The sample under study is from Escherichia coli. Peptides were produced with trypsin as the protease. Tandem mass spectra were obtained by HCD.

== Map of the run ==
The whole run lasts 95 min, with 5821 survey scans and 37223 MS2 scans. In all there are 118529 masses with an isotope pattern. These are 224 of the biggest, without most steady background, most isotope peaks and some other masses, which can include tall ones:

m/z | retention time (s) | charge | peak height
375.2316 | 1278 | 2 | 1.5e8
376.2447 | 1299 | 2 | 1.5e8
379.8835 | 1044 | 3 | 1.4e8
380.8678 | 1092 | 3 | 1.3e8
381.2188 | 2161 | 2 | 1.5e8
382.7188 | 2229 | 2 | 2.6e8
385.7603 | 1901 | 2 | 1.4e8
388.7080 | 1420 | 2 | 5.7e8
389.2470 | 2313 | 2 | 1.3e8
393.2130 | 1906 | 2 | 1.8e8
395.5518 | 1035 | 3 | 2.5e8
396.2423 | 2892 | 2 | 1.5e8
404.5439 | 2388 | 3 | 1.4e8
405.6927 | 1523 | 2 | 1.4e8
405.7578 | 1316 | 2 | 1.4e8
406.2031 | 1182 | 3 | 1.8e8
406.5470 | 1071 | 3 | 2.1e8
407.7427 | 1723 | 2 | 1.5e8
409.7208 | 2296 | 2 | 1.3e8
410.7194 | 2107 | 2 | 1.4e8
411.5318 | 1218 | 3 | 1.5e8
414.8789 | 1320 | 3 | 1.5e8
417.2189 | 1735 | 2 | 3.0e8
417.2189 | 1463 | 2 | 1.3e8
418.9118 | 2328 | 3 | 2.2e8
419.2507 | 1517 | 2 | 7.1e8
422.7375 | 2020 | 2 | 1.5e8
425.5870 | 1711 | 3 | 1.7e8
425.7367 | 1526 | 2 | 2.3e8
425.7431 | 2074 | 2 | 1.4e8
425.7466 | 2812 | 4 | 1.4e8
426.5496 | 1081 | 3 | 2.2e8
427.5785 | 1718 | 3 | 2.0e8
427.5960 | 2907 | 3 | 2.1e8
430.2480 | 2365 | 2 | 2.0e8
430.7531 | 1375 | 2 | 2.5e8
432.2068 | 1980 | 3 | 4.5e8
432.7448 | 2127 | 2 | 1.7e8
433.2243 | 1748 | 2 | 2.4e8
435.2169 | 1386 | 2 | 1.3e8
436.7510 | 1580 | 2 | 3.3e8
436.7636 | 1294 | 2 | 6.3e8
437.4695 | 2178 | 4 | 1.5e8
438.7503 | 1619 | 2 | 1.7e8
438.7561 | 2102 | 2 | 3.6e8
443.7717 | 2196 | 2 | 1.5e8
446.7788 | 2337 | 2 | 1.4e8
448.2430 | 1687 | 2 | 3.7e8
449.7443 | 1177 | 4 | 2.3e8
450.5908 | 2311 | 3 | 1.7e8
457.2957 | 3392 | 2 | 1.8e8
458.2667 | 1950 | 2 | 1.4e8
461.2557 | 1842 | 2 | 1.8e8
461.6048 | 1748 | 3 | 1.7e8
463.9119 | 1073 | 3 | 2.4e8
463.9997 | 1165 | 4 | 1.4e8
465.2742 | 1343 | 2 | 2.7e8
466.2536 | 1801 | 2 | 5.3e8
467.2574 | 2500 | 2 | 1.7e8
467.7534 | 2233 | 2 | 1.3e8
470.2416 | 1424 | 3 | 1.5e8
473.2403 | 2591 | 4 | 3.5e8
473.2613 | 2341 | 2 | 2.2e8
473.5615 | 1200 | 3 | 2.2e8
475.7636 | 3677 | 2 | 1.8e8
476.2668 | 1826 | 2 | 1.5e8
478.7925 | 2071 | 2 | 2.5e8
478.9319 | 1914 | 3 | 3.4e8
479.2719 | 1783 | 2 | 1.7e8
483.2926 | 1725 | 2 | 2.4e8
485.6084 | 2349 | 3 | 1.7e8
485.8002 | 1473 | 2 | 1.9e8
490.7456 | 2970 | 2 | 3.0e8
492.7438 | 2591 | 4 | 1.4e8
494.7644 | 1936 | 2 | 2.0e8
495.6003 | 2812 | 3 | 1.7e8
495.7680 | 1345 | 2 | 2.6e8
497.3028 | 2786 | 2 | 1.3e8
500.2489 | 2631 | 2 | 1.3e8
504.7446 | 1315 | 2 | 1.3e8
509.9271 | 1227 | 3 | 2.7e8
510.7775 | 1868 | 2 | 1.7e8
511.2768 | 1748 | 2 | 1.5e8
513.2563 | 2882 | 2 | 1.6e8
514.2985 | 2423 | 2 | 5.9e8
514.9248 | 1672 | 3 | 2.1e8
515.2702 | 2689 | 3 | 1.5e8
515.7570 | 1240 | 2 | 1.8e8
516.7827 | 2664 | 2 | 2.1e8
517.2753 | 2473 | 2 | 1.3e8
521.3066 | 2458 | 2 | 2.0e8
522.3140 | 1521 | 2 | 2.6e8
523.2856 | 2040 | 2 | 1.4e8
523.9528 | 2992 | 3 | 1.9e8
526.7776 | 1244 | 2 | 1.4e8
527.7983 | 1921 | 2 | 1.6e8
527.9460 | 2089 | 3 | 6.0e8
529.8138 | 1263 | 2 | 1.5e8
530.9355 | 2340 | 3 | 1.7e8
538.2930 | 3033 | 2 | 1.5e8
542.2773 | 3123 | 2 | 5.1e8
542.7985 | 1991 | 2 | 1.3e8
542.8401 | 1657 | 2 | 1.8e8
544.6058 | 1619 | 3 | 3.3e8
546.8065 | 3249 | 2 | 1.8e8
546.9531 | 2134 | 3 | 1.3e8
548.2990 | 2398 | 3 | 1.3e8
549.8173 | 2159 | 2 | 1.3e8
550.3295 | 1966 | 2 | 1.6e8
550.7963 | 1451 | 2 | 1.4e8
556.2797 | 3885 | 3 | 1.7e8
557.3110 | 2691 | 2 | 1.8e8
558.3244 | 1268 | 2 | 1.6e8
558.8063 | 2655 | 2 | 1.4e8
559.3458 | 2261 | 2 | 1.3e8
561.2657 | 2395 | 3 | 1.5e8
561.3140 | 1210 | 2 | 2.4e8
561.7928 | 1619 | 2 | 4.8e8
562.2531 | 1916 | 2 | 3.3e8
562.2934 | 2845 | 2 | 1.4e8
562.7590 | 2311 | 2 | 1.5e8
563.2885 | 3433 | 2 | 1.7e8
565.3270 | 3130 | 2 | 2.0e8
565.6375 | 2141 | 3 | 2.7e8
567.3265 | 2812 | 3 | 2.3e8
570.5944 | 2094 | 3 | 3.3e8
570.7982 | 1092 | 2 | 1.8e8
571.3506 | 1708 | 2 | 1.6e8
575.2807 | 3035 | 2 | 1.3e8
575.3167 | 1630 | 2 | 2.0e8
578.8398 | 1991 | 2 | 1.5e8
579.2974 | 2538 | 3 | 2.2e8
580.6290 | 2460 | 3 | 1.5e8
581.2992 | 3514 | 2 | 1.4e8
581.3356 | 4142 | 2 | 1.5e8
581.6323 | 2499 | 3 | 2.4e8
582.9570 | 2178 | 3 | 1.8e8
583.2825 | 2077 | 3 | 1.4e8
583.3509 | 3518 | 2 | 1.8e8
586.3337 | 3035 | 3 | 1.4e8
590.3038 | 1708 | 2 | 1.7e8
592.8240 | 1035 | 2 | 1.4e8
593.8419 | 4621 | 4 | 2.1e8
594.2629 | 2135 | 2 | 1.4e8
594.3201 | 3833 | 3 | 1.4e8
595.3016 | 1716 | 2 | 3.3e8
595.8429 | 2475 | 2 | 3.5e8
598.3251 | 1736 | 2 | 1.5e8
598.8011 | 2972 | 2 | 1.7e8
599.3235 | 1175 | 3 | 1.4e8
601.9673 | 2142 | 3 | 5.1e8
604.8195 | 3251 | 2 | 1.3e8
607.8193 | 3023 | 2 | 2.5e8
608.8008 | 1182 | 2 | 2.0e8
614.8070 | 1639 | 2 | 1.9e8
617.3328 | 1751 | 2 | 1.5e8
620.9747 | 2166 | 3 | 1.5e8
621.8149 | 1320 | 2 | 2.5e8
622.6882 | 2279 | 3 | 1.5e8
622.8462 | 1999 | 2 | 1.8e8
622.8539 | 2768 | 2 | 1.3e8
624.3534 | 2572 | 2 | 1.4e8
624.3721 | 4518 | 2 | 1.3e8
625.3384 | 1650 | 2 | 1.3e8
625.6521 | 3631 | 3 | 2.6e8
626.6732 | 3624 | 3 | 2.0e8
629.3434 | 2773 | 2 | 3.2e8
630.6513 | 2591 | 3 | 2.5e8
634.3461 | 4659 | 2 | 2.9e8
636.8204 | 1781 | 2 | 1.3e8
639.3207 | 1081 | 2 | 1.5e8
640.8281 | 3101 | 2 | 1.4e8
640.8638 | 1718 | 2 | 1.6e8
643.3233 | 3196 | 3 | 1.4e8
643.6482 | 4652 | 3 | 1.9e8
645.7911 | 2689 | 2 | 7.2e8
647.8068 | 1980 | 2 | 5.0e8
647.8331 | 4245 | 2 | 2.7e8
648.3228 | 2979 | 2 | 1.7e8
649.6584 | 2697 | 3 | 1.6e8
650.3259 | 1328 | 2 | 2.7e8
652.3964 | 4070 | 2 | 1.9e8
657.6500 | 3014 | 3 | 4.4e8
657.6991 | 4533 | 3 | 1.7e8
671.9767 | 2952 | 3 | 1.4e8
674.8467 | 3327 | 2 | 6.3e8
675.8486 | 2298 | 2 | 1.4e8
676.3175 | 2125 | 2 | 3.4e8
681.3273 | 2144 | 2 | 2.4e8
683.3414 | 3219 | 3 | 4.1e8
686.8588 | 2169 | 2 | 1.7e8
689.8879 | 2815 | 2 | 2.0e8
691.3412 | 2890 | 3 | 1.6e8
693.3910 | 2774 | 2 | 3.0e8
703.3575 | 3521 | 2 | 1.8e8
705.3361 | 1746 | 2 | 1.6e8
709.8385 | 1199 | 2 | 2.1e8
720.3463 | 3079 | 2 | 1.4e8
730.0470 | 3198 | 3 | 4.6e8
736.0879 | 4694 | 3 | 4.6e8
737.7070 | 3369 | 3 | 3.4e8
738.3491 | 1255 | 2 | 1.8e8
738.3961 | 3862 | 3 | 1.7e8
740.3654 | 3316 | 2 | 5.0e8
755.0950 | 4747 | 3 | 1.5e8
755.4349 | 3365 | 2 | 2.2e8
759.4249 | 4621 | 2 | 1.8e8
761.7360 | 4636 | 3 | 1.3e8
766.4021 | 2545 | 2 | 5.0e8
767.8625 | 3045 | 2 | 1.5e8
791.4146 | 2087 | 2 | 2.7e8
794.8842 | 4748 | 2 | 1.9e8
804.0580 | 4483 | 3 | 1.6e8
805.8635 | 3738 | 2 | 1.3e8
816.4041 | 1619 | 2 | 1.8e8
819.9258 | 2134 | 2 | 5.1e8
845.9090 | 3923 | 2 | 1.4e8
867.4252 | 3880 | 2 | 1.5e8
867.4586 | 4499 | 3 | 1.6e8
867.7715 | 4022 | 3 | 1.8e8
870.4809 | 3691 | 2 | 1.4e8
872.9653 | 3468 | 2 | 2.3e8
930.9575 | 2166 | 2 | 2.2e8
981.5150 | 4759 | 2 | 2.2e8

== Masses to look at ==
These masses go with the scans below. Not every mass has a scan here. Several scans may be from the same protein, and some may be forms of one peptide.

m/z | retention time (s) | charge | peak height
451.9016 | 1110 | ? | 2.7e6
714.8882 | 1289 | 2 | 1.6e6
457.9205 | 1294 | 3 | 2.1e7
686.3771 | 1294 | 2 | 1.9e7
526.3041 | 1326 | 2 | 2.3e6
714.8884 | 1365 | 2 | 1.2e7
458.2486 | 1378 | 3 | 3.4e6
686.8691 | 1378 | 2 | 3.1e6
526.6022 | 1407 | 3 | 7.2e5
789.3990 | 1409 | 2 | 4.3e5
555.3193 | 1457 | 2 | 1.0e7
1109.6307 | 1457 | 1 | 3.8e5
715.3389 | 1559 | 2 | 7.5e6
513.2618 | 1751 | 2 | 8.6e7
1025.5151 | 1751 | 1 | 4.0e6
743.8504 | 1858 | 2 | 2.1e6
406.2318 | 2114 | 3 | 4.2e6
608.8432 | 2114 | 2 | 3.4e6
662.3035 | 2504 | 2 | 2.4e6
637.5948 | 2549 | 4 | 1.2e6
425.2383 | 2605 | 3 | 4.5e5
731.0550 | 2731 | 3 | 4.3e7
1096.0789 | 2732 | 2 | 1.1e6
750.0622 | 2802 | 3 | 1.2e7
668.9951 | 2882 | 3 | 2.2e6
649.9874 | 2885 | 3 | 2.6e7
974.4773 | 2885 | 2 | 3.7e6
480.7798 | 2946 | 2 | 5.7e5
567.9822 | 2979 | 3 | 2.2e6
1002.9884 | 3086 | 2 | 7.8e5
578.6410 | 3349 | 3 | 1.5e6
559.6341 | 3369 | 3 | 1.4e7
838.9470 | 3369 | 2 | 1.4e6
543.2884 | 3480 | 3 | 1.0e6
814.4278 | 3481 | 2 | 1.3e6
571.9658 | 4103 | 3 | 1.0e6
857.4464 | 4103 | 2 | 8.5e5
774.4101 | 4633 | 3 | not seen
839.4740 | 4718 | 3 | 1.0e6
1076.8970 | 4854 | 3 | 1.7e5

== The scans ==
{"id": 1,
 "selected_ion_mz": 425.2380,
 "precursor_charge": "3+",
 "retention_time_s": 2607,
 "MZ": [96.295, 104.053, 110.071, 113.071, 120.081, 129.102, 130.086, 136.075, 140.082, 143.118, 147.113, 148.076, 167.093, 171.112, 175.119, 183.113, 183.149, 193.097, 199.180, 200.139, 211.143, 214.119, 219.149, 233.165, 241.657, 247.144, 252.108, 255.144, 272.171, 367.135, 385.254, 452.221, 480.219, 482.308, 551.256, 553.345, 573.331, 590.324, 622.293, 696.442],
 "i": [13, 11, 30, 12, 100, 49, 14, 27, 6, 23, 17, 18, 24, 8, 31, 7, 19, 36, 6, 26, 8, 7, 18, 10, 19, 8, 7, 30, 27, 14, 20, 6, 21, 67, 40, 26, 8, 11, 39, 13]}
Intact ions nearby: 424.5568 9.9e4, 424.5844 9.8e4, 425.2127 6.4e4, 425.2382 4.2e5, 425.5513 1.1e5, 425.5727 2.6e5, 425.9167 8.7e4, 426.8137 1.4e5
Assignments: y_1 = 175.12, y_2 = 272.17, y_3 = 385.25, y_4 = 482.31, y_4(2+) = 241.66, y_5 = 553.35, b_2 = 252.11, b_3 = 367.14, b_4 = 480.22, b_5 = 551.26, b_6 = 622.29, y_2-NH3 = 255.14, a_1 = 167.09, a_4 = 452.22, int(AV-CO) = 143.12, int(AV) = 171.11, int(PL-CO) = 183.15, int(PL) = 211.14, immonium H = 110.07
Candidate: [+57.0215]-HGDLAAVAPLPR
Conf.: possible
Close rivals: H[+57.0215]GDLAAVAPLPR [unlikely]
The site of the modification is ambiguous.

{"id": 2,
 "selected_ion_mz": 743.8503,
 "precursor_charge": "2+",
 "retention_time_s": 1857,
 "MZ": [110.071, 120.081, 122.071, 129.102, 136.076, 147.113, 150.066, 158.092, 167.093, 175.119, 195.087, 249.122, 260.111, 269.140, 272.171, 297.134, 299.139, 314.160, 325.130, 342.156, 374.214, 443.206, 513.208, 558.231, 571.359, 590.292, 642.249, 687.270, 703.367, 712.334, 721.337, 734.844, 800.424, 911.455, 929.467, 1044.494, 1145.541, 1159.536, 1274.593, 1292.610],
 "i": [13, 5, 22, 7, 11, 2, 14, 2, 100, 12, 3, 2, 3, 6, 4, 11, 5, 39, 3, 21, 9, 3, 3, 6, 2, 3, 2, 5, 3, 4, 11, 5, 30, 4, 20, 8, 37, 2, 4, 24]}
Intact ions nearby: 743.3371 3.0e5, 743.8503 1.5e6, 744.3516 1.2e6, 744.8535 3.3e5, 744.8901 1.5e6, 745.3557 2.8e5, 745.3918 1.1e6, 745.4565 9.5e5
Assignments: y_1 = 175.12, y_3 = 374.21, y_5 = 590.29, y_6 = 703.37, y_7 = 800.42, y_8 = 929.47, y_9 = 1044.49, y_10 = 1145.54, y_11 = 1292.61, b_2 = 342.16, b_3 = 443.21, b_4 = 558.23, b_5 = 687.27, y_1-NH3 = 158.09, y_8-H2O = 911.46, y_11-H2O = 1274.59, a_1 = 167.09, a_2 = 314.16, p-H2O(2+) = 734.84, int(FT) = 249.12, immonium H = 110.07, immonium F = 120.08
Candidate: H[+57.0215]FTDEPISEAQR
Conf.: possible
Close rivals: [+57.0215]-HFTDEPISEAQR [unlikely]
The site of the modification is ambiguous.

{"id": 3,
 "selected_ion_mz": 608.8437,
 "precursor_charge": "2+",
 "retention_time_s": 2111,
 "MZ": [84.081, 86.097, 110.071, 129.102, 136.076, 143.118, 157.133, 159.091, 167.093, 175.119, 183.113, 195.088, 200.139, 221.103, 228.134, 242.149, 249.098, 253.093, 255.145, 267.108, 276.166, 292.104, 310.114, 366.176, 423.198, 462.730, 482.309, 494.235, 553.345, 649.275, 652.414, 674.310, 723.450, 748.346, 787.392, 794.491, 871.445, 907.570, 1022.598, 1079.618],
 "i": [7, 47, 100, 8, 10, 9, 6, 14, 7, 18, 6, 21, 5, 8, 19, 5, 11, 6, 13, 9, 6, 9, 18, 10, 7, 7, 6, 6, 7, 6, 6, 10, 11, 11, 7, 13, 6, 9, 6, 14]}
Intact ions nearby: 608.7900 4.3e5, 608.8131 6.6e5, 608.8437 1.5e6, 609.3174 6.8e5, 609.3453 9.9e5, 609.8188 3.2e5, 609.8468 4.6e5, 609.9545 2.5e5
Assignments: y_1 = 175.12, y_4 = 482.31, y_5 = 553.35, y_6 = 652.41, y_7 = 723.45, y_8 = 794.49, y_9 = 907.57, y_10 = 1022.60, y_11 = 1079.62, b_2 = 195.09, b_3 = 310.11, b_4 = 423.20, b_5 = 494.24, y_2-NH3 = 255.15, b_3-H2O = 292.10, a_2 = 167.09, int(AAV) = 242.15, immonium L/I = 86.10, immonium H = 110.07
Candidate: HGDLAAVAPLPR
Conf.: confident

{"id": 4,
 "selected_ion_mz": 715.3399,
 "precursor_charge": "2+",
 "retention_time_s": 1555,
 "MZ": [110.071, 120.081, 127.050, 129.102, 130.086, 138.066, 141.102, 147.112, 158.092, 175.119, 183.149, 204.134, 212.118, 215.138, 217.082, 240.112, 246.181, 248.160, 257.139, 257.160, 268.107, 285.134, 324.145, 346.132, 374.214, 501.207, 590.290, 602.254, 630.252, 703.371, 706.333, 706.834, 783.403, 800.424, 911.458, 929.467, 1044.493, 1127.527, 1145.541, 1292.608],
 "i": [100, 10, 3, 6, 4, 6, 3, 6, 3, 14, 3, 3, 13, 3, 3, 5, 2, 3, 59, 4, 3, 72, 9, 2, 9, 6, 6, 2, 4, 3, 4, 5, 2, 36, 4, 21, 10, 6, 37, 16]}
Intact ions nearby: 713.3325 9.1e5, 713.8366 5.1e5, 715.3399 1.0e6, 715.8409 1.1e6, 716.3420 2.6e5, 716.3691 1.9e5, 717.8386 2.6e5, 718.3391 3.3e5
Assignments: y_1 = 175.12, y_3 = 374.21, y_5 = 590.29, y_6 = 703.37, y_7 = 800.42, y_8 = 929.47, y_9 = 1044.49, y_10 = 1145.54, y_11 = 1292.61, b_2 = 285.13, b_4 = 501.21, b_5 = 630.25, y_1-NH3 = 158.09, y_7-NH3 = 783.40, y_8-H2O = 911.46, y_10-H2O = 1127.53, a_2 = 257.14, a_5 = 602.25, p-H2O(2+) = 706.33, int(TD) = 217.08, immonium H = 110.07, immonium F = 120.08, p-H2O(2+)+i = 706.83
Candidate: HFTDEPISEAQR
Conf.: confident

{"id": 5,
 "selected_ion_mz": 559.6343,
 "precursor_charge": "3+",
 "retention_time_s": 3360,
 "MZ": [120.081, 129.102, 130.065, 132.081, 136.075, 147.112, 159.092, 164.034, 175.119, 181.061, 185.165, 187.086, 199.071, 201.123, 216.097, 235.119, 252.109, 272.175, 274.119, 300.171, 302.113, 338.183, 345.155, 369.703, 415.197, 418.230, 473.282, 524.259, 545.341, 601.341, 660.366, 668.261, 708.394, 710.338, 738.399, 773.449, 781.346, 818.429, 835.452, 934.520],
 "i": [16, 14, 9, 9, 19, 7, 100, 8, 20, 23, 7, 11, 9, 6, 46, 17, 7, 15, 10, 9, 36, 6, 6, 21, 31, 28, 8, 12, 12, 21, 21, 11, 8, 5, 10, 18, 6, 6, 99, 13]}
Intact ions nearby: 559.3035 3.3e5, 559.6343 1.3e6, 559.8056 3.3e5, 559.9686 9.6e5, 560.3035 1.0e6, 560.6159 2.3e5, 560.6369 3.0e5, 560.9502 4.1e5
Assignments: y_1 = 175.12, y_4 = 473.28, y_5 = 601.34, y_6 = 738.40, y_6(2+) = 369.70, y_7 = 835.45, y_7(2+) = 418.23, y_8 = 934.52, b_2 = 216.10, y_7-NH3 = 818.43, b_2-NH3 = 199.07, int(PH) = 235.12, int(WL-CO) = 272.18, int(DW-CO) = 274.12, int(WL) = 300.17, int(DW) = 302.11, int(LDW) = 415.20, immonium W = 159.09
Candidate: SQLDWLVPHQANLR
Conf.: confident
Likely co-fragmented peptide: TGWLDTVAVR/2 at m/z 559.30, with b_3 = 345.16, y_5 = 545.34, y_6 = 660.37, y_7 = 773.45

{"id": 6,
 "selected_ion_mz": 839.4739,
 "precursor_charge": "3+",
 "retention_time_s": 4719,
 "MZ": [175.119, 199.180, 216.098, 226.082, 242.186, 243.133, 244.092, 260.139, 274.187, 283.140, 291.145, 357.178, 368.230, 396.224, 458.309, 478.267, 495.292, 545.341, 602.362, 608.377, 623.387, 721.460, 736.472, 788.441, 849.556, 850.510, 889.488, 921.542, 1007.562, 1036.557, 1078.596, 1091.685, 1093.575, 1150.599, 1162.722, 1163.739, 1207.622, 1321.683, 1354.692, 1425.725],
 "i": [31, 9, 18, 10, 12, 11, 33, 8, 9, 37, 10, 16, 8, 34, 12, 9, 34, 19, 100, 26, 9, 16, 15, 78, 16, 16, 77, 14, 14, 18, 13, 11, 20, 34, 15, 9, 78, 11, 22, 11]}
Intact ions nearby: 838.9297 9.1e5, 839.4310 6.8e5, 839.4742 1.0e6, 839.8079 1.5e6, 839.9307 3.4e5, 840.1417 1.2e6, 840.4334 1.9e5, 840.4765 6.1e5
Assignments: y_1 = 175.12, y_2 = 274.19, y_4 = 458.31, y_5 = 545.34, y_6 = 602.36, y_7 = 788.44, y_8 = 889.49, y_9 = 1036.56, y_10 = 1093.58, y_11 = 1150.60, y_12 = 1207.62, y_13 = 1354.69, y_14 = 1425.73, b_2 = 242.19, b_7 = 736.47, b_8 = 849.56, b_10 = 1091.69, b_11 = 1162.72, int(GSA) = 216.10, int(LE) = 243.13, int(PGQ) = 283.14, int(PGQL) = 396.22, int(PGQLV) = 495.29, int(PGQLVL) = 608.38
Candidate: IKPGQLVLLEAFGGGFTWGSALVR
Conf.: confident

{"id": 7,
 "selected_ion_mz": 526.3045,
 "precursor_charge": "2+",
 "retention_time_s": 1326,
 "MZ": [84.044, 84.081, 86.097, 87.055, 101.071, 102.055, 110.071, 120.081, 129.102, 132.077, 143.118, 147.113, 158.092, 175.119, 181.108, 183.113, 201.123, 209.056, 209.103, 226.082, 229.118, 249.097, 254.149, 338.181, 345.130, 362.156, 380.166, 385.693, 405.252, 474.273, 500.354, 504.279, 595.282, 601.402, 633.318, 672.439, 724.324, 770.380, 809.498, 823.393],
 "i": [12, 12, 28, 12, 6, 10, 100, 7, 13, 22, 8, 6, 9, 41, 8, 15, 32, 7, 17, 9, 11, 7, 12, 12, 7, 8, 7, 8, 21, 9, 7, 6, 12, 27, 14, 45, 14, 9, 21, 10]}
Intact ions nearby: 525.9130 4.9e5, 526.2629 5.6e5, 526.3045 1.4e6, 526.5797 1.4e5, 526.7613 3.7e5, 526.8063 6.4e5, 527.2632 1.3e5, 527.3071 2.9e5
Assignments: y_1 = 175.12, y_4 = 500.35, y_5 = 601.40, y_6 = 672.44, y_7 = 809.50, y_7(2+) = 405.25, b_3 = 380.17, y_1-NH3 = 158.09, b_2-NH3 = 226.08, b_3-H2O = 362.16, a_1 = 87.06, int(HA-CO) = 181.11, int(TV-H2O) = 183.11, int(TV) = 201.12, int(HA) = 209.10, immonium Q-NH3 = 84.04, immonium L/I = 86.10, immonium Q = 101.07, immonium H = 110.07
Candidate: NQHATVLIR
Conf.: confident

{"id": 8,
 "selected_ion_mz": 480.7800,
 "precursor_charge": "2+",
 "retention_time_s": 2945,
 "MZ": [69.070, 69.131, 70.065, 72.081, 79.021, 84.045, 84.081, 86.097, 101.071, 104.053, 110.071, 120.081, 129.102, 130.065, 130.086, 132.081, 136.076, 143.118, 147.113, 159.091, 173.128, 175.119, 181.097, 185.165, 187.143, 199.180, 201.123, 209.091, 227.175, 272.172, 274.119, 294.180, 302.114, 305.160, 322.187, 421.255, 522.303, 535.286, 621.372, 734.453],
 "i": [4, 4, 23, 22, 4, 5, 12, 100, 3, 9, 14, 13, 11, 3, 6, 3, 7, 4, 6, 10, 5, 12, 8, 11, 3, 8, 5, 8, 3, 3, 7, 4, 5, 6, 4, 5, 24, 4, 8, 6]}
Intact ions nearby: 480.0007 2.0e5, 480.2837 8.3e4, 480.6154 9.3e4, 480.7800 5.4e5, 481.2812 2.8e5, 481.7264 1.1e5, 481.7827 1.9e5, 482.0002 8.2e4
Assignments: y_1 = 175.12, y_2 = 322.19, y_3 = 421.26, y_4 = 522.30, y_5 = 621.37, y_6 = 734.45, y_2-NH3 = 305.16, b_2-H2O = 209.09, int(VT-CO) = 173.13, int(VT) = 201.12, immonium P = 70.07, immonium V = 72.08, immonium E-H2O = 84.05, immonium L/I = 86.10, immonium F = 120.08
Candidate: EPLVTVFR
Conf.: confident

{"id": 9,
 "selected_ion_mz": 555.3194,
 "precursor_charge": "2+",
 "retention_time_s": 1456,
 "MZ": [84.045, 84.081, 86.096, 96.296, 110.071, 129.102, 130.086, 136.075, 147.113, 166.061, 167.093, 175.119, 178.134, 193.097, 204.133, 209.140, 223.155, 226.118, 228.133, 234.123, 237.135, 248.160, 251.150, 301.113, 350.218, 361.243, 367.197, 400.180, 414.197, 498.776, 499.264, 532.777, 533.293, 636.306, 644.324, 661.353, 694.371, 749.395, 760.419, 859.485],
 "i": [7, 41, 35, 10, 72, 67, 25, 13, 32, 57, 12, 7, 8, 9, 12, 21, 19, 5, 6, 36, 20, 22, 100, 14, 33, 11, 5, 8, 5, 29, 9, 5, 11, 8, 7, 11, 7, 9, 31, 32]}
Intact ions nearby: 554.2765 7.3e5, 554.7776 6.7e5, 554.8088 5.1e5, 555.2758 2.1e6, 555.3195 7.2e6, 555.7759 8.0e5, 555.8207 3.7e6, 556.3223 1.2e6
Assignments: y_1 = 147.11, y_2 = 248.16, y_3 = 361.24, y_5 = 533.29, y_6 = 661.35, y_7 = 760.42, y_8 = 859.49, y_9(2+) = 498.78, b_2 = 251.15, b_3 = 350.22, b_7 = 749.40, y_1-H2O = 129.10, y_1-NH3 = 130.09, y_6-NH3 = 644.32, a_2 = 223.16, int(HV-CO) = 209.14, int(VQ) = 228.13, int(HV) = 237.14, int(QGD) = 301.11, int(VQGD) = 400.18, int(QGDI) = 414.20, immonium Q-NH3 = 84.05, immonium K-NH3 = 84.08, immonium L/I = 86.10, immonium H = 110.07
Candidate: IHVVQGDITK
Conf.: confident

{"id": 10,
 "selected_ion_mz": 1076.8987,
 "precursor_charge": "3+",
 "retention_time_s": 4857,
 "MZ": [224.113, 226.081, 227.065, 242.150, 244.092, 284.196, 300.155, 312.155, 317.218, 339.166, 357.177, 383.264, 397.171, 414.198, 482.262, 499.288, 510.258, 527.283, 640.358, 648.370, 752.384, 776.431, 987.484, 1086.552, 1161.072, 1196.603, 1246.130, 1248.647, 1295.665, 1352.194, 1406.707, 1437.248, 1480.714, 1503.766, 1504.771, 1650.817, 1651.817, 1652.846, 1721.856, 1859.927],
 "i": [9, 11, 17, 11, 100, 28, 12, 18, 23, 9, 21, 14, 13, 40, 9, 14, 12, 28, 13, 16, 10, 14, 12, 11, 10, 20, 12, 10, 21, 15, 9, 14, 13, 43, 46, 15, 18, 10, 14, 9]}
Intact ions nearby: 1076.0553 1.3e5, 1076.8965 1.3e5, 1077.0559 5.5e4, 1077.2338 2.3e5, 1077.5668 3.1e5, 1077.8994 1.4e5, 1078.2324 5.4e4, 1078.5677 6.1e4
Assignments: y_3 = 317.22, y_6 = 648.37, y_7 = 776.43, y_11 = 1248.65, y_13 = 1406.71, y_14 = 1503.77, y_14(2+) = 752.38, y_15 = 1650.82, y_16 = 1721.86, b_2 = 244.09, b_3 = 357.18, b_4 = 414.20, b_5 = 527.28, b_6 = 640.36, b_2-H2O = 226.08, b_2-NH3 = 227.07, b_3-H2O = 339.17, b_4-NH3 = 397.17, b_5-NH3 = 510.26, a_5 = 499.29, int(QI) = 242.15, int(IGL) = 284.20, int(GLIV) = 383.26, y_14+i = 1504.77, y_15+i = 1651.82
Candidate: DQIGLIVVATTSATHAFPSAAC[+57.0215]QIQSMLGIK
Conf.: probable

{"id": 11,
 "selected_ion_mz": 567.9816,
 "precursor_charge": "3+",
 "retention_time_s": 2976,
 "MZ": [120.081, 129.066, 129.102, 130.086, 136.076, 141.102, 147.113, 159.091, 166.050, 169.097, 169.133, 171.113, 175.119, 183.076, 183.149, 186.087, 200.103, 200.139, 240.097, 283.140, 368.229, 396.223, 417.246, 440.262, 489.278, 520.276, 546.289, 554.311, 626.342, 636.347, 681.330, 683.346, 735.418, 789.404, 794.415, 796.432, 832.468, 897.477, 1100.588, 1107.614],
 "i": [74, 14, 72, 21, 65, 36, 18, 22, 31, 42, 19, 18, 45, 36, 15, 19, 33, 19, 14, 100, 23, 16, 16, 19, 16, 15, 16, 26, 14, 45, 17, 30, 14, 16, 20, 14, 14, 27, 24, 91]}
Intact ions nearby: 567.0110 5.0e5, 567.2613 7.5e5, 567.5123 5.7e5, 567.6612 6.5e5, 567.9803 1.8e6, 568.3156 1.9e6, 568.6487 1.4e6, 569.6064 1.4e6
Assignments: y_1 = 175.12, y_3 = 417.25, y_4 = 546.29, y_5 = 683.35, y_6 = 796.43, y_7 = 897.48, y_9 = 1107.61, y_9(2+) = 554.31, b_2 = 200.10, b_2-NH3 = 183.08, int(PAN) = 283.14, int(PANL) = 396.22
Candidate: AQPANLPLTIHELER
Conf.: confident

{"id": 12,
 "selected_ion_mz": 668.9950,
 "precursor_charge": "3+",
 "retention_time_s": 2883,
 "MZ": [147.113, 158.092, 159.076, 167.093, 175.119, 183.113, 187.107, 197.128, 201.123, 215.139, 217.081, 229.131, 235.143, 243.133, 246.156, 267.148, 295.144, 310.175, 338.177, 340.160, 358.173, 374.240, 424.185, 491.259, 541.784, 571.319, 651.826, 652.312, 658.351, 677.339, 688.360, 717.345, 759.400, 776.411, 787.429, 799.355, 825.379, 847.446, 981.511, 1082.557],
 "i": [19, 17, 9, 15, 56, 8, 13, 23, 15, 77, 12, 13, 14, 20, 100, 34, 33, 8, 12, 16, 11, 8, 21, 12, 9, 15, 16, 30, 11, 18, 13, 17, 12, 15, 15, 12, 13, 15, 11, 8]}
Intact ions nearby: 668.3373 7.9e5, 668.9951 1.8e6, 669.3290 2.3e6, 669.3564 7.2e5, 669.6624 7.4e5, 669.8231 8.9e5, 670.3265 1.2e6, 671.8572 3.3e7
Assignments: y_1 = 147.11, y_4 = 374.24, y_7 = 688.36, y_8 = 787.43, y_9 = 981.51, y_9(2+) = 491.26, y_10 = 1082.56, y_10(2+) = 541.78, y_12(2+) = 651.83, y_13(2+) = 717.35, y_15(2+) = 825.38, b_2 = 243.13, a_2 = 215.14
Candidate: EILSEMGYTH[+57.0215]VENAGGLK
Conf.: probable

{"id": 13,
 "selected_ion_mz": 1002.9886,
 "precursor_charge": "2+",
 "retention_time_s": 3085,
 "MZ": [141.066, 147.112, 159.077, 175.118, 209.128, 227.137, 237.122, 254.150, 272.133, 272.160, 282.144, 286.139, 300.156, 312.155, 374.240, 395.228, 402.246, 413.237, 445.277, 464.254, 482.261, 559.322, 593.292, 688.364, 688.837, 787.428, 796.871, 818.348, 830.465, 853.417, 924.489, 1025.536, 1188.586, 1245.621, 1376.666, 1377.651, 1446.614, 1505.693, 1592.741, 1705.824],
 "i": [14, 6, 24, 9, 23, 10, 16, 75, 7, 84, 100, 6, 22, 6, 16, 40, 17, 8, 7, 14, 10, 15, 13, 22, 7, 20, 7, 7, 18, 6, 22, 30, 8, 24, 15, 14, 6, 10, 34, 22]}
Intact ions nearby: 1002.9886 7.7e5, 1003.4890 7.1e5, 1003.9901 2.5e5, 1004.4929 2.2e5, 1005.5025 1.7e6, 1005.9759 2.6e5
Assignments: y_1 = 147.11, y_4 = 374.24, y_5 = 445.28, y_6 = 559.32, y_7 = 688.36, y_8 = 787.43, y_9 = 924.49, y_10 = 1025.54, y_11 = 1188.59, y_12 = 1245.62, y_13 = 1376.67, y_13(2+) = 688.84, y_14 = 1505.69, y_15 = 1592.74, y_15(2+) = 796.87, y_16 = 1705.82, y_16(2+) = 853.42, b_2 = 300.16, b_3 = 413.24, b_2-H2O = 282.14, b_3-H2O = 395.23, b_4-H2O = 482.26, a_1 = 159.08, a_2 = 272.16
Candidate: E[+57.0215]ILSEMGYTHVENAGGLK
Conf.: unlikely
Close rivals: [+57.0215]-EILSEMGYTHVENAGGLK [unlikely]
The site of the modification is ambiguous.

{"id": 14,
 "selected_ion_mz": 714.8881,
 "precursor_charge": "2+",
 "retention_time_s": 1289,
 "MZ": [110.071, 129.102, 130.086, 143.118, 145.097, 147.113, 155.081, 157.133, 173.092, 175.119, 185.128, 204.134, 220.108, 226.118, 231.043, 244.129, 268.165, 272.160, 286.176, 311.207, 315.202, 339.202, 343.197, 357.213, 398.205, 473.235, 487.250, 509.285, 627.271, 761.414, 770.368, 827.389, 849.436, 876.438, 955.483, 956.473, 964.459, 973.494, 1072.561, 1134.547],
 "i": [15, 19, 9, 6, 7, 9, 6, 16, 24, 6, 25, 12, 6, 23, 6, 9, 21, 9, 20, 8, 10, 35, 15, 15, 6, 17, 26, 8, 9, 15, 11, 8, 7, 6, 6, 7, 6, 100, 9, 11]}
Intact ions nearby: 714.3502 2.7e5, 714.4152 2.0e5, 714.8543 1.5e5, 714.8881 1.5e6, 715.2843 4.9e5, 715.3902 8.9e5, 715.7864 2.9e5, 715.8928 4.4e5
Assignments: y_1 = 147.11, y_6 = 761.41, y_7 = 876.44, y_8 = 973.49, y_8(2+) = 487.25, y_9 = 1072.56, b_2 = 185.13, b_3 = 286.18, b_4 = 357.21, y_1-H2O = 129.10, y_1-NH3 = 130.09, y_8-H2O = 955.48, y_8-NH3 = 956.47, b_3-H2O = 268.17, b_4-H2O = 339.20, a_2 = 157.13, int(AT-CO) = 145.10, int(AT-H2O) = 155.08, int(AT) = 173.09, int(ATA-H2O) = 226.12, int(ATA) = 244.13, int(TAV) = 272.16, int(ATAV) = 343.20, int(PDK[+57.0215]) = 398.21, int(PDK[+57.0215]ND) = 627.27
Candidate: IATAVPDK[+57.0215]NDTVK
Conf.: possible
Close rivals: IATAVPDKND[+57.0215]TVK [unlikely]
The site of the modification is ambiguous.

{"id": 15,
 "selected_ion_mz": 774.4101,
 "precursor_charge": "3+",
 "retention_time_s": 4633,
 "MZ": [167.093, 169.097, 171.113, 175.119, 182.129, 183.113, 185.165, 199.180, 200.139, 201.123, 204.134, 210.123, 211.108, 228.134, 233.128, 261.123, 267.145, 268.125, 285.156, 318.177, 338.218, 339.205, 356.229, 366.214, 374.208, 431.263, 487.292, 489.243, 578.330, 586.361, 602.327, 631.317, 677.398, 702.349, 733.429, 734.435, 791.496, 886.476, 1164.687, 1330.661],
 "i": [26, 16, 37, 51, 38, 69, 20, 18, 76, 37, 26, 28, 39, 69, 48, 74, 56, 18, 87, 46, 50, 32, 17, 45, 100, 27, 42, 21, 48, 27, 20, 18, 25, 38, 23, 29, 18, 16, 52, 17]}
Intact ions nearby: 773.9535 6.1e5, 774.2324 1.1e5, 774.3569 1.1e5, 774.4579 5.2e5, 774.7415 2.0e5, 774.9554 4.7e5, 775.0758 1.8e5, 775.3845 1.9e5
Assignments: y_1 = 175.12, y_5 = 631.32, y_6 = 702.35, y_8 = 886.48, y_12 = 1330.66, b_2 = 228.13, b_2-H2O = 210.12, a_2 = 200.14
Candidate: [+57.0215]-VAVTELAHIVDETLAANNLDR
Conf.: unlikely
Close rivals: VAVTELAH[+57.0215]IVDETLAANNLDR [unlikely]
The site of the modification is ambiguous.

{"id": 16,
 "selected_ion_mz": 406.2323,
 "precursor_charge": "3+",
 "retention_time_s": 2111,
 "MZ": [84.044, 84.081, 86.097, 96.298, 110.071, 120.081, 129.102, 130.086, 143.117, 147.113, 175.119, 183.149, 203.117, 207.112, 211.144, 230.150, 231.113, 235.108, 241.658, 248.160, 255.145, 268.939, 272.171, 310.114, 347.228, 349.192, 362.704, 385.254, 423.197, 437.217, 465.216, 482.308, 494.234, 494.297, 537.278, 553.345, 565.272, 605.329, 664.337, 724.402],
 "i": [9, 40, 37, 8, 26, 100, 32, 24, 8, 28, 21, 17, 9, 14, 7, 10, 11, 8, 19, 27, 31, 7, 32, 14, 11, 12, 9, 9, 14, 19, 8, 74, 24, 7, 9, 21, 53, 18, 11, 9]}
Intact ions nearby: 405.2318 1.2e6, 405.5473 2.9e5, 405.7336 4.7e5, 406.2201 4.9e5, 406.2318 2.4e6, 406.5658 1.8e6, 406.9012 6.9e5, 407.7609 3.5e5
Same neutral mass as scan 3, at another charge and at about the same time. Shared peaks include that scan's b_3, b_4, b_5, y_1, y_4 and y_5.
Assignments: y_1 = 175.12, y_2 = 272.17, y_3 = 385.25, y_4 = 482.31, y_4(2+) = 241.66, y_5 = 553.35, b_3 = 310.11, b_4 = 423.20, b_5 = 494.23, b_6 = 565.27, b_7 = 664.34, y_2-NH3 = 255.15, a_6 = 537.28, int(PL-CO) = 183.15, int(PL) = 211.14, immonium L/I = 86.10, immonium H = 110.07
Candidate: HGDLAAVAPLPR
Conf.: confident

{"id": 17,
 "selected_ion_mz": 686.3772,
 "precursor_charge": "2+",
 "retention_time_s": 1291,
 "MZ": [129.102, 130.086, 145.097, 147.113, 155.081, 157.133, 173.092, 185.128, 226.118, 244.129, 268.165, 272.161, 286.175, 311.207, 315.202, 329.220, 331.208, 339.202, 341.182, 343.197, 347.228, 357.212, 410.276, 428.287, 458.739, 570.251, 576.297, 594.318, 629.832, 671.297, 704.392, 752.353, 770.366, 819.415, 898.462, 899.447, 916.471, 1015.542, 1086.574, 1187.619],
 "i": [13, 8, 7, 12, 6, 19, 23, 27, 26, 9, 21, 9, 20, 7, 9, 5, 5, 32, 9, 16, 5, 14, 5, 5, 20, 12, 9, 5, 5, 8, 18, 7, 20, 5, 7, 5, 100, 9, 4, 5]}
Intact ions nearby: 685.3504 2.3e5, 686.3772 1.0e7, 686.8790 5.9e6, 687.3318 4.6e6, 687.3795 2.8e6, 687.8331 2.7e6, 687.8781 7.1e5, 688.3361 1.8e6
Assignments: y_1 = 147.11, y_3 = 347.23, y_5 = 576.30, y_6 = 704.39, y_7 = 819.42, y_8 = 916.47, y_8(2+) = 458.74, y_9 = 1015.54, y_10 = 1086.57, y_11 = 1187.62, y_11(2+) = 594.32, y_12(2+) = 629.83, b_2 = 185.13, b_3 = 286.18, b_4 = 357.21, y_1-H2O = 129.10, y_1-NH3 = 130.09, y_3-H2O = 329.22, y_8-H2O = 898.46, y_8-NH3 = 899.45, b_3-H2O = 268.17, b_4-H2O = 339.20, a_2 = 157.13, int(AT-CO) = 145.10, int(AT-H2O) = 155.08, int(AT) = 173.09, int(DK) = 244.13, int(TAV) = 272.16, int(PDK) = 341.18, int(ATAV) = 343.20, int(PDKND) = 570.25, int(PDKNDT) = 671.30
Candidate: IATAVPDKNDTVK
Conf.: confident

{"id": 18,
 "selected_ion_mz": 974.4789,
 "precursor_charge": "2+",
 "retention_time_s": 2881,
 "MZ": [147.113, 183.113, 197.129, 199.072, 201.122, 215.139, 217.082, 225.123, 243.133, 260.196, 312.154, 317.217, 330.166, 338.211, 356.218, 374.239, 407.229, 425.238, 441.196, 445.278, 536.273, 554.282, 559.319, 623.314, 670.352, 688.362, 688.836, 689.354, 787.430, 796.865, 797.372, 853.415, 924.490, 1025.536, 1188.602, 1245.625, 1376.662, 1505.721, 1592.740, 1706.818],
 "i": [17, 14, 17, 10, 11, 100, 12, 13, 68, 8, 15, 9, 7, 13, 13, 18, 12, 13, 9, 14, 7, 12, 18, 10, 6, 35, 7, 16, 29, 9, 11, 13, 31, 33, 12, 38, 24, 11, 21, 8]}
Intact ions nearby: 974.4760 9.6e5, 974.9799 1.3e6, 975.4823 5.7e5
Compared with scan 12, the neutral mass is about 57.02 Da lighter. Shared peaks include scan 12's b_2, y_1, y_4, y_7 and y_8. Moved by the same mass, divided by the ion's charge: scan 12's y_9 to 924.49, y_10 to 1025.54, y_12(2+) to 623.31, y_13(2+) to 688.84, y_15(2+) to 796.87.
Assignments: y_1 = 147.11, y_2 = 260.20, y_3 = 317.22, y_4 = 374.24, y_5 = 445.28, y_6 = 559.32, y_7 = 688.36, y_8 = 787.43, y_9 = 924.49, y_10 = 1025.54, y_11 = 1188.60, y_12 = 1245.63, y_12(2+) = 623.31, y_13 = 1376.66, y_13(2+) = 688.84, y_15 = 1592.74, y_15(2+) = 796.87, y_16(2+) = 853.42, b_2 = 243.13, b_3 = 356.22, y_7-H2O = 670.35, b_2-H2O = 225.12, b_3-H2O = 338.21, b_4-H2O = 425.24, b_5-H2O = 554.28, a_2 = 215.14, int(LS-H2O) = 183.11, int(SE-H2O) = 199.07, int(LS) = 201.12, int(SE) = 217.08, int(LSE-H2O) = 312.15, int(LSE) = 330.17, y_15(2+)+i = 797.37
Candidate: EILSEMGYTHVENAGGLK
Conf.: confident

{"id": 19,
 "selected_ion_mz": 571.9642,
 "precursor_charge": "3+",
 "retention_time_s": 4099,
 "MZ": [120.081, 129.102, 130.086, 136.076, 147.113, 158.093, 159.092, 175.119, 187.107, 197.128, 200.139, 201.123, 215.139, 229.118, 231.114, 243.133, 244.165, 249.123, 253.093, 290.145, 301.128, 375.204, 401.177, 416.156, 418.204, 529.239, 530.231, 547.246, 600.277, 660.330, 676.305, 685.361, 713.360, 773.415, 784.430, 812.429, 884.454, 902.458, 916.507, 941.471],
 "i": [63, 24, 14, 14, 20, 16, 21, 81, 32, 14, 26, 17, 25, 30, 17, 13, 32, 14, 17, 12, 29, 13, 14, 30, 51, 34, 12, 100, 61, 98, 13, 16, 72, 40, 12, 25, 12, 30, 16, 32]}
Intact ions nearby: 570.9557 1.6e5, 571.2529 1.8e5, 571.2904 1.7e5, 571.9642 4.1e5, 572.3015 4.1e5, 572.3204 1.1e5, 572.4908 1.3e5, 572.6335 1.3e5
Assignments: y_1 = 175.12, y_2 = 290.15, y_3 = 418.20, y_4 = 547.25, y_5 = 660.33, y_6 = 773.42, y_7 = 902.46, b_2 = 301.13, b_3 = 416.16, b_4 = 529.24, b_5 = 600.28, b_6 = 713.36, b_7 = 812.43, b_8 = 941.47, y_1-NH3 = 158.09, y_3-NH3 = 401.18, y_7-H2O = 884.45, a_6 = 685.36, a_7 = 784.43, int(DL-CO) = 201.12, int(EI-CO) = 215.14, int(DL) = 229.12, int(EI) = 243.13, int(HD) = 253.09, immonium Y = 136.08
Candidate: YHDLALVEILEQDR
Conf.: confident

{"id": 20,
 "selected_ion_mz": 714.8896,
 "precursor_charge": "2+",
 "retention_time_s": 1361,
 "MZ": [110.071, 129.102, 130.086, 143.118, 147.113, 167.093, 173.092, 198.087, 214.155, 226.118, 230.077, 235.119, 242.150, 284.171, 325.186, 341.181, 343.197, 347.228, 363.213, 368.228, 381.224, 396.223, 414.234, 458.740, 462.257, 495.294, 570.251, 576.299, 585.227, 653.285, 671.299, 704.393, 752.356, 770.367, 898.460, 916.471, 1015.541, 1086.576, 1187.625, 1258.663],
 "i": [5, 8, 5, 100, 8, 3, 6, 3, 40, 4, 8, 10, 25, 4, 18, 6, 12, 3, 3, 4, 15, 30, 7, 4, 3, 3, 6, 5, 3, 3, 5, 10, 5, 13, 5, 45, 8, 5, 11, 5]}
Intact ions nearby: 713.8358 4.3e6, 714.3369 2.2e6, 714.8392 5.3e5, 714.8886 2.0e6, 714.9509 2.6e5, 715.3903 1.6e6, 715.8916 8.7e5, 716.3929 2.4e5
Compared with scan 17, the neutral mass is about 57.02 Da heavier. The peaks in common include that scan's y_3, y_5, y_6, y_8, y_8(2+), y_9, y_10 and y_11. Shifted by that mass: that scan's b_2 to 242.15, b_3 to 343.20, b_4 to 414.23.
Assignments: y_1 = 147.11, y_3 = 347.23, y_4 = 462.26, y_5 = 576.30, y_6 = 704.39, y_8 = 916.47, y_8(2+) = 458.74, y_9 = 1015.54, y_10 = 1086.58, y_11 = 1187.63, y_12 = 1258.66, b_2 = 242.15, b_3 = 343.20, b_4 = 414.23, y_1-H2O = 129.10, y_1-NH3 = 130.09, y_8-H2O = 898.46, b_3-H2O = 325.19, b_4-H2O = 396.22, b_5-H2O = 495.29, a_1 = 143.12, a_2 = 214.16, int(AT) = 173.09, int(ND) = 230.08, int(PDK) = 341.18, int(PDKND) = 570.25, int(PDKNDT) = 671.30
Candidate: [+57.0215]-IATAVPDKNDTVK
Conf.: probable

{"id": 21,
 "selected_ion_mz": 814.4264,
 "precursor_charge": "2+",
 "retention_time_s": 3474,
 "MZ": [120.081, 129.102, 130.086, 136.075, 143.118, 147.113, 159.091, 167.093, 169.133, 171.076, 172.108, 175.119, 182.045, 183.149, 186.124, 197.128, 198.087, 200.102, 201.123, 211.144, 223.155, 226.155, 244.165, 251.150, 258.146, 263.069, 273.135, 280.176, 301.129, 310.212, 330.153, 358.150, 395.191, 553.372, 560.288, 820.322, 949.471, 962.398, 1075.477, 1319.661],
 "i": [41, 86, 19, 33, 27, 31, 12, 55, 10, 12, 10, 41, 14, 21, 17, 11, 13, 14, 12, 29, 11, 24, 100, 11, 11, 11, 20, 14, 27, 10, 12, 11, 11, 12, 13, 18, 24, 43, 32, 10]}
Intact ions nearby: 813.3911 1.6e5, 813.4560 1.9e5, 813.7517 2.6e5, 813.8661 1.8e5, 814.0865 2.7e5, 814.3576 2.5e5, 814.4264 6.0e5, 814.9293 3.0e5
Assignments: y_1 = 147.11, y_2 = 244.17, y_5 = 553.37, b_2 = 301.13, b_6 = 820.32, b_8 = 962.40, b_9 = 1075.48, y_1-H2O = 129.10, y_1-NH3 = 130.09, y_2-H2O = 226.16, a_2 = 273.14, int(VP-CO) = 169.13, int(IP-CO) = 183.15, int(VP) = 197.13, int(IP) = 211.14, int(PLV) = 310.21, immonium F = 120.08, immonium Y = 136.08
Candidate: HYQDEFAAIPLVPK
Conf.: probable

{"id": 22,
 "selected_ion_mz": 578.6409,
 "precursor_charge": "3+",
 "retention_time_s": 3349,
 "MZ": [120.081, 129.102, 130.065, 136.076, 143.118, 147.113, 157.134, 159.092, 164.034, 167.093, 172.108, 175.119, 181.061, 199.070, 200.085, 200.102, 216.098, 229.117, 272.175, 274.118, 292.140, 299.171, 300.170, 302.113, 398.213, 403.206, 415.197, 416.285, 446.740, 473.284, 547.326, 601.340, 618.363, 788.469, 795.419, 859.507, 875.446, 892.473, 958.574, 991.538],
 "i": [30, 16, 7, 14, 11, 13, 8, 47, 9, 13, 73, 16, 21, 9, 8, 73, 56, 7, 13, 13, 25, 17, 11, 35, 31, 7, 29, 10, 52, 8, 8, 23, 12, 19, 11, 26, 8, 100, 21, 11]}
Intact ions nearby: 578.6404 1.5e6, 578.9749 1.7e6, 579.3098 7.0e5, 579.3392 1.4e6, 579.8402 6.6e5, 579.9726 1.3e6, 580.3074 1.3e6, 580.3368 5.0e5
Against scan 5, this peptide measures about 57.02 Da heavier. The peaks in common include that scan's b_2, y_1, y_4 and y_5. Moved by the same mass, divided by the ion's charge: that scan's y_6 to 795.42, y_6(2+) to 398.21, y_7 to 892.47, y_7(2+) to 446.74, y_8 to 991.54.
Assignments: y_1 = 175.12, y_4 = 473.28, y_5 = 601.34, y_6 = 795.42, y_6(2+) = 398.21, y_7 = 892.47, y_7(2+) = 446.74, y_8 = 991.54, b_2 = 216.10, y_7-NH3 = 875.45, b_2-NH3 = 199.07, int(QA-CO) = 172.11, int(QA) = 200.10, int(LD) = 229.12, int(WL-CO) = 272.18, int(DW-CO) = 274.12, int(PH[+57.0215]) = 292.14, int(ANL) = 299.17, int(WL) = 300.17, int(DW) = 302.11, int(LDW) = 415.20, immonium W = 159.09
Candidate: SQLDWLVPH[+57.0215]QANLR
Conf.: probable

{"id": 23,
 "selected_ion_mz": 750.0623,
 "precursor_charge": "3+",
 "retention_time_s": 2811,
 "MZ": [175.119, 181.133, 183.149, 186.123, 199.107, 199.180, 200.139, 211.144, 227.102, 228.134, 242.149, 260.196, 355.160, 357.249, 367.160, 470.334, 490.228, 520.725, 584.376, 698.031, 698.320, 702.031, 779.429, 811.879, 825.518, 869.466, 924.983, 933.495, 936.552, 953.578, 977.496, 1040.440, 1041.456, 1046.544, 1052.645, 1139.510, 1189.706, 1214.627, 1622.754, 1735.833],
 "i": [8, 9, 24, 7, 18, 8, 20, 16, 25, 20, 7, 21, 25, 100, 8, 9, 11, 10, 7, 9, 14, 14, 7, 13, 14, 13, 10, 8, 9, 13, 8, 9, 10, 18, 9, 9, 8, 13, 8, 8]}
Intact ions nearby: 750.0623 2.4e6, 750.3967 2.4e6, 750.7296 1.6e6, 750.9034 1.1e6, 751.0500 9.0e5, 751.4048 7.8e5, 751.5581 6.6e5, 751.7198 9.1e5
Assignments: y_2 = 260.20, y_3 = 357.25, y_4 = 470.33, y_5 = 584.38, y_8 = 825.52, y_9 = 953.58, y_10 = 1052.65, y_11 = 1189.71, y_15(2+) = 869.47, y_16(2+) = 933.50, y_18(2+) = 1046.54, y_18(3+) = 698.03, y_9-NH3 = 936.55, y_14-NH3(2+) = 779.43, y_16-NH3(2+) = 924.98, b_8-H2O = 1041.46, int(IP-CO) = 183.15, int(PE-CO) = 199.11, int(VQ-CO) = 200.14, int(IP) = 211.14, int(PE) = 227.10, int(VQ) = 228.13, int(GAI) = 242.15, int(PEQ) = 355.16
Candidate: [+57.0215]-VPEQYQQEHVQGAINIPLK
Conf.: probable

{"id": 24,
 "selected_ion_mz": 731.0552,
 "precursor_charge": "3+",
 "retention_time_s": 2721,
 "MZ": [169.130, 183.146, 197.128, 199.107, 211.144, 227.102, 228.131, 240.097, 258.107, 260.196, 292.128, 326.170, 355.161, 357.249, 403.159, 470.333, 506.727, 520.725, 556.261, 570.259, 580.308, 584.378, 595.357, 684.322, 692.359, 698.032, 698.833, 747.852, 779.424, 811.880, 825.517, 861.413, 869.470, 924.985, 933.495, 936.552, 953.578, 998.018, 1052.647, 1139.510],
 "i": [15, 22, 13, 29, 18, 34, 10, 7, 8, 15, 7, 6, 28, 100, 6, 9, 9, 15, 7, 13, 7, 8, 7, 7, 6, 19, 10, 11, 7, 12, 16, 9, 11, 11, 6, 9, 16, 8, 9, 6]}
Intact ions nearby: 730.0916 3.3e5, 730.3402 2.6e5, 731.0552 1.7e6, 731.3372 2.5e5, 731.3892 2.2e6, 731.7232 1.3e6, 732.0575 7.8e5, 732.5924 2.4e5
Relative to scan 23, the neutral mass is about 57.02 Da lighter. The peaks in common include scan 23's y_4, y_5, y_8, y_9, y_10, y_15(2+), y_16(2+) and y_18(3+).
Assignments: y_2 = 260.20, y_3 = 357.25, y_4 = 470.33, y_5 = 584.38, y_8 = 825.52, y_9 = 953.58, y_10 = 1052.65, y_11(2+) = 595.36, y_15(2+) = 869.47, y_16(2+) = 933.50, y_17(2+) = 998.02, y_18(3+) = 698.03, b_2 = 197.13, b_3 = 326.17, b_9 = 1139.51, b_9(2+) = 570.26, b_13(2+) = 747.85, b_15(2+) = 861.41, y_9-NH3 = 936.55, y_14-NH3(2+) = 779.42, y_16-NH3(2+) = 924.99, int(PE-CO) = 199.11, int(IP) = 211.14, int(PE) = 227.10, int(EQ-H2O) = 240.10, int(EQ) = 258.11, int(QY) = 292.13, int(PEQ) = 355.16
Candidate: VPEQYQQEHVQGAINIPLK
Conf.: confident

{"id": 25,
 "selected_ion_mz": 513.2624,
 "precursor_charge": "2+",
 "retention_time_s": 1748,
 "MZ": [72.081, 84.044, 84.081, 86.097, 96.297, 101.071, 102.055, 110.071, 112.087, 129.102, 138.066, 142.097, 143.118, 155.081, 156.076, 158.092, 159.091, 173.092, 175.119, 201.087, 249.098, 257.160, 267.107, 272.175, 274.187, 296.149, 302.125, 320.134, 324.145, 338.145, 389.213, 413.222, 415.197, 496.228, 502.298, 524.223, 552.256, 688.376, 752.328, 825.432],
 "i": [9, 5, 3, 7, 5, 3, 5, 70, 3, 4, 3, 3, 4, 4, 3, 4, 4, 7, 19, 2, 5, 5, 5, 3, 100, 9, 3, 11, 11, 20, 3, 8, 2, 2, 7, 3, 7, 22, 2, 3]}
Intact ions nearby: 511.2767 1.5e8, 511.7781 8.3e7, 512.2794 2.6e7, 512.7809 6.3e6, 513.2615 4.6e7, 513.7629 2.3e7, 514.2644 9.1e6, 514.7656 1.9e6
Assignments: y_1 = 175.12, y_2 = 274.19, y_3 = 389.21, y_4 = 502.30, y_5 = 688.38, y_6 = 825.43, y_6(2+) = 413.22, b_2 = 201.09, b_3 = 338.15, b_4 = 524.22, b_6 = 752.33, y_1-NH3 = 158.09, y_2-NH3 = 257.16, b_3-H2O = 320.13, a_2 = 173.09, a_4 = 496.23, int(EH-H2O) = 249.10, int(EH) = 267.11, int(HW-CO) = 296.15, int(HW) = 324.15, int(WID) = 415.20, int(HWID) = 552.26, immonium V = 72.08, immonium E-H2O = 84.04, immonium L/I = 86.10, immonium E = 102.06, immonium H = 110.07, immonium R-NH3 = 112.09, immonium W = 159.09
Candidate: AEHWIDVR
Conf.: confident

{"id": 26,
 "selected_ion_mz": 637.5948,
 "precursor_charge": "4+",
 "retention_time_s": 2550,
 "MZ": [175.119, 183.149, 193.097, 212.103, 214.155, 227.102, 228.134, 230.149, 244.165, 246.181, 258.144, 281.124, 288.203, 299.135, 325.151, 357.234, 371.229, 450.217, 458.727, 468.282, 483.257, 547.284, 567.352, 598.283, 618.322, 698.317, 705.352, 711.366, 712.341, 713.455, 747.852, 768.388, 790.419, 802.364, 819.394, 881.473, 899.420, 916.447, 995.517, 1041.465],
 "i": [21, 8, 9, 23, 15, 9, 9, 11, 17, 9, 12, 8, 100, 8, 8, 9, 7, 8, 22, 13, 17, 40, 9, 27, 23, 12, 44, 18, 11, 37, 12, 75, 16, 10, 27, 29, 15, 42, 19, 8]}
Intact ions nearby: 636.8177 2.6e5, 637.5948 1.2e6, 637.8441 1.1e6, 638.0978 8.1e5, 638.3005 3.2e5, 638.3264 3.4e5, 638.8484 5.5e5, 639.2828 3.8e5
Assignments: y_2 = 246.18, y_6 = 713.46, y_6(2+) = 357.23, b_13(2+) = 747.85
Candidate: VPEQYQQEHVQGAINIPLKEVK
Conf.: possible

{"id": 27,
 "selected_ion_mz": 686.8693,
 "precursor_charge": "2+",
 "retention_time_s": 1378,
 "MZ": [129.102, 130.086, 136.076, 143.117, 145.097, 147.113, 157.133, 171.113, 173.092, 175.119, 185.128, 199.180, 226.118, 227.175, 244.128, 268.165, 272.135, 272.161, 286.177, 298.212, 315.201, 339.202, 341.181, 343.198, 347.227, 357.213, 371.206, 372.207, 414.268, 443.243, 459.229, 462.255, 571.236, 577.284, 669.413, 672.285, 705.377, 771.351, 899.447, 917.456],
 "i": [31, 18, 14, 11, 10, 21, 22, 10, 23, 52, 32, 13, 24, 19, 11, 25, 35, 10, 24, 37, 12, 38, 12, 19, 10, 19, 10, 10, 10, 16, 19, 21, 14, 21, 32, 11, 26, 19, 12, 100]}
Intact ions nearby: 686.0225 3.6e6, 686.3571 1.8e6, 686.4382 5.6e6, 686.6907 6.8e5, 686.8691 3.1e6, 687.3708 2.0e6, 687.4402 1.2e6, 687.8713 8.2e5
Relative to scan 17, the neutral mass is about 0.98 Da heavier. Recurring here: scan 17's b_2, b_3, b_4, y_1 and y_3. Moved by the same mass, divided by the ion's charge: scan 17's y_5 to 577.28, y_6 to 705.38, y_8 to 917.46, y_8(2+) to 459.23.
Assignments: y_1 = 147.11, y_3 = 347.23, y_4 = 462.26, y_5 = 577.28, y_6 = 705.38, y_8 = 917.46, y_8(2+) = 459.23, b_2 = 185.13, b_3 = 286.18, b_4 = 357.21, y_1-H2O = 129.10, y_1-NH3 = 130.09, y_8-H2O = 899.45, b_3-H2O = 268.17, b_4-H2O = 339.20, a_2 = 157.13, int(AV-CO) = 143.12, int(AT-CO) = 145.10, int(AV) = 171.11, int(AT) = 173.09, int(DK) = 244.13, int(TAV) = 272.16, int(PDK) = 341.18, int(ATAV) = 343.20, int(PDKN[+0.9840]D) = 571.24, int(PDKN[+0.9840]DT) = 672.29
Candidate: IATAVPDKN[+0.9840]DTVK
Conf.: confident

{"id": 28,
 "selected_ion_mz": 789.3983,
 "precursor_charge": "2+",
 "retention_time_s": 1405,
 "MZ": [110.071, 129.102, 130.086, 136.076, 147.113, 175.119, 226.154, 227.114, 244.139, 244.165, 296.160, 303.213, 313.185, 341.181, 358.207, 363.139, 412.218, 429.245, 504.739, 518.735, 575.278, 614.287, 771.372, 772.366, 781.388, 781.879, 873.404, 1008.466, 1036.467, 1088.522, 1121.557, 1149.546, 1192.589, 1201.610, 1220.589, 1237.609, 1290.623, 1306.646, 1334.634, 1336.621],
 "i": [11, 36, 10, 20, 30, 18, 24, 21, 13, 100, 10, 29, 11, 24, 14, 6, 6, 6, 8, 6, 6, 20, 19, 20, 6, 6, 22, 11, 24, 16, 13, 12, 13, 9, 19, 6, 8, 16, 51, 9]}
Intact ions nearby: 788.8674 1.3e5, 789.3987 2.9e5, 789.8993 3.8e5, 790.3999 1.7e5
Assignments: y_1 = 147.11, y_2 = 244.17, y_3 = 358.21, y_4 = 429.25, y_12 = 1237.61, b_2 = 244.14, b_6 = 614.29, b_9 = 873.40, b_10 = 1036.47, b_10(2+) = 518.74, b_11 = 1149.55, b_11(2+) = 575.28, b_12 = 1220.59, b_13 = 1334.63, y_1-H2O = 129.10, y_1-NH3 = 130.09, y_2-H2O = 226.15, y_3-NH3 = 341.18, y_4-NH3 = 412.22, b_2-NH3 = 227.11, a_10 = 1008.47, a_11 = 1121.56, a_12 = 1192.59, immonium Y = 136.08
Candidate: SRPTGDTTGYLANPK
Conf.: confident

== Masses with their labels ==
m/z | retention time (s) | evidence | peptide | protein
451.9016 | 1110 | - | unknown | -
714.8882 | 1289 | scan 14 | IATAVPDK[+57.0215]NDTVK (only a guess) | pspE, if the peptide is right
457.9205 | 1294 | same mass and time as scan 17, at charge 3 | IATAVPDKNDTVK | pspE
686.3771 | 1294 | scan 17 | IATAVPDKNDTVK | pspE
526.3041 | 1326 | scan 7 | NQHATVLIR | coaD
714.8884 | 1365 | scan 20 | [+57.0215]-IATAVPDKNDTVK | pspE
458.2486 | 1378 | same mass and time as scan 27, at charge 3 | IATAVPDKN[+0.9840]DTVK | pspE
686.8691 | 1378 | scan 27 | IATAVPDKN[+0.9840]DTVK | pspE
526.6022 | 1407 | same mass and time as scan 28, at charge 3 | SRPTGDTTGYLANPK | dmsB
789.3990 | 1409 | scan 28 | SRPTGDTTGYLANPK | dmsB
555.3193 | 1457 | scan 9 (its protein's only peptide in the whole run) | IHVVQGDITK | ymdB (rests on one peptide)
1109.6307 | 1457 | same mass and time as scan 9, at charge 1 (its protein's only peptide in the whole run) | IHVVQGDITK | ymdB (rests on one peptide)
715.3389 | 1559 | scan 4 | HFTDEPISEAQR | nfsA
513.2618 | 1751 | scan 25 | AEHWIDVR | pspE
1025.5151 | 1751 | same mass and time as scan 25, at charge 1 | AEHWIDVR | pspE
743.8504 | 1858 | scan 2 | H[+57.0215]FTDEPISEAQR (site uncertain) | nfsA
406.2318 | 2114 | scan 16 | HGDLAAVAPLPR | dmsB
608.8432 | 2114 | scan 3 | HGDLAAVAPLPR | dmsB
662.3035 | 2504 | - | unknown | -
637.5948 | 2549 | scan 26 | VPEQYQQEHVQGAINIPLKEVK (uncertain) | pspE, if the peptide is right
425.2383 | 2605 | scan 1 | [+57.0215]-HGDLAAVAPLPR (uncertain) | dmsB, if the peptide is right
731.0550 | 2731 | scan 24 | VPEQYQQEHVQGAINIPLK | pspE
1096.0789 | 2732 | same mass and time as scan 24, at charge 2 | VPEQYQQEHVQGAINIPLK | pspE
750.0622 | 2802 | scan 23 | [+57.0215]-VPEQYQQEHVQGAINIPLK | pspE
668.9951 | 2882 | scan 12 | EILSEMGYTH[+57.0215]VENAGGLK | pspE
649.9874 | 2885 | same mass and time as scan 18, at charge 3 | EILSEMGYTHVENAGGLK | pspE
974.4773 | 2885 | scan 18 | EILSEMGYTHVENAGGLK | pspE
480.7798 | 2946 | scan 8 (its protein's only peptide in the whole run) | EPLVTVFR | gltP (rests on one peptide)
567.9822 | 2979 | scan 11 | AQPANLPLTIHELER | allA
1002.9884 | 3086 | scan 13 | E[+57.0215]ILSEMGYTHVENAGGLK (only a guess) | pspE, if the peptide is right
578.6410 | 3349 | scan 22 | SQLDWLVPH[+57.0215]QANLR | fabH
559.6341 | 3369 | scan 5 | SQLDWLVPHQANLR | fabH
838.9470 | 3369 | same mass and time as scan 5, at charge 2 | SQLDWLVPHQANLR | fabH
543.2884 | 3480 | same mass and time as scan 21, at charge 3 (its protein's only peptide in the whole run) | HYQDEFAAIPLVPK | dedD (rests on one peptide)
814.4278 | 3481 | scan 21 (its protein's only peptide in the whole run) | HYQDEFAAIPLVPK | dedD (rests on one peptide)
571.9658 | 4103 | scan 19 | YHDLALVEILEQDR | allA
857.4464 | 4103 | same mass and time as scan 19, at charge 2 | YHDLALVEILEQDR | allA
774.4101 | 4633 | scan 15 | [+57.0215]-VAVTELAHIVDETLAANNLDR (only a guess) | fabH, if the peptide is right
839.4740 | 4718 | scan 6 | IKPGQLVLLEAFGGGFTWGSALVR | fabH
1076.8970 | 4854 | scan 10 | DQIGLIVVATTSATHAFPSAAC[+57.0215]QIQSMLGIK | fabH

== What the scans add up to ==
- Scans 3, 16 and 28: 2 peptides of Anaerobic dimethyl sulfoxide reductase chain B (dmsB, P18776). These scans cover residues 162-173 and 189-203 of its 205 residues. Scan 1 may belong here too.
- Scans 5, 6, 10 and 22: 3 peptides of Beta-ketoacyl-[acyl-carrier-protein] synthase III (fabH, P0A6R2). These scans cover residues 71-101, 236-249 and 293-316 of its 317 residues. Scan 15 may belong here too.
- Scans 11 and 19: 2 peptides of Ureidoglycolate lyase (allA, P63486). These scans cover residues 38-51 and 59-73 of its 160 residues.
- Scans 12, 17, 18, 20, 23, 24, 25 and 27: 4 peptides of Thiosulfate sulfurtransferase PspE (pspE, P23857). These scans cover residues 20-46, 52-64 and 78-95 of its 104 residues. Scans 13, 14 and 26 may belong here too.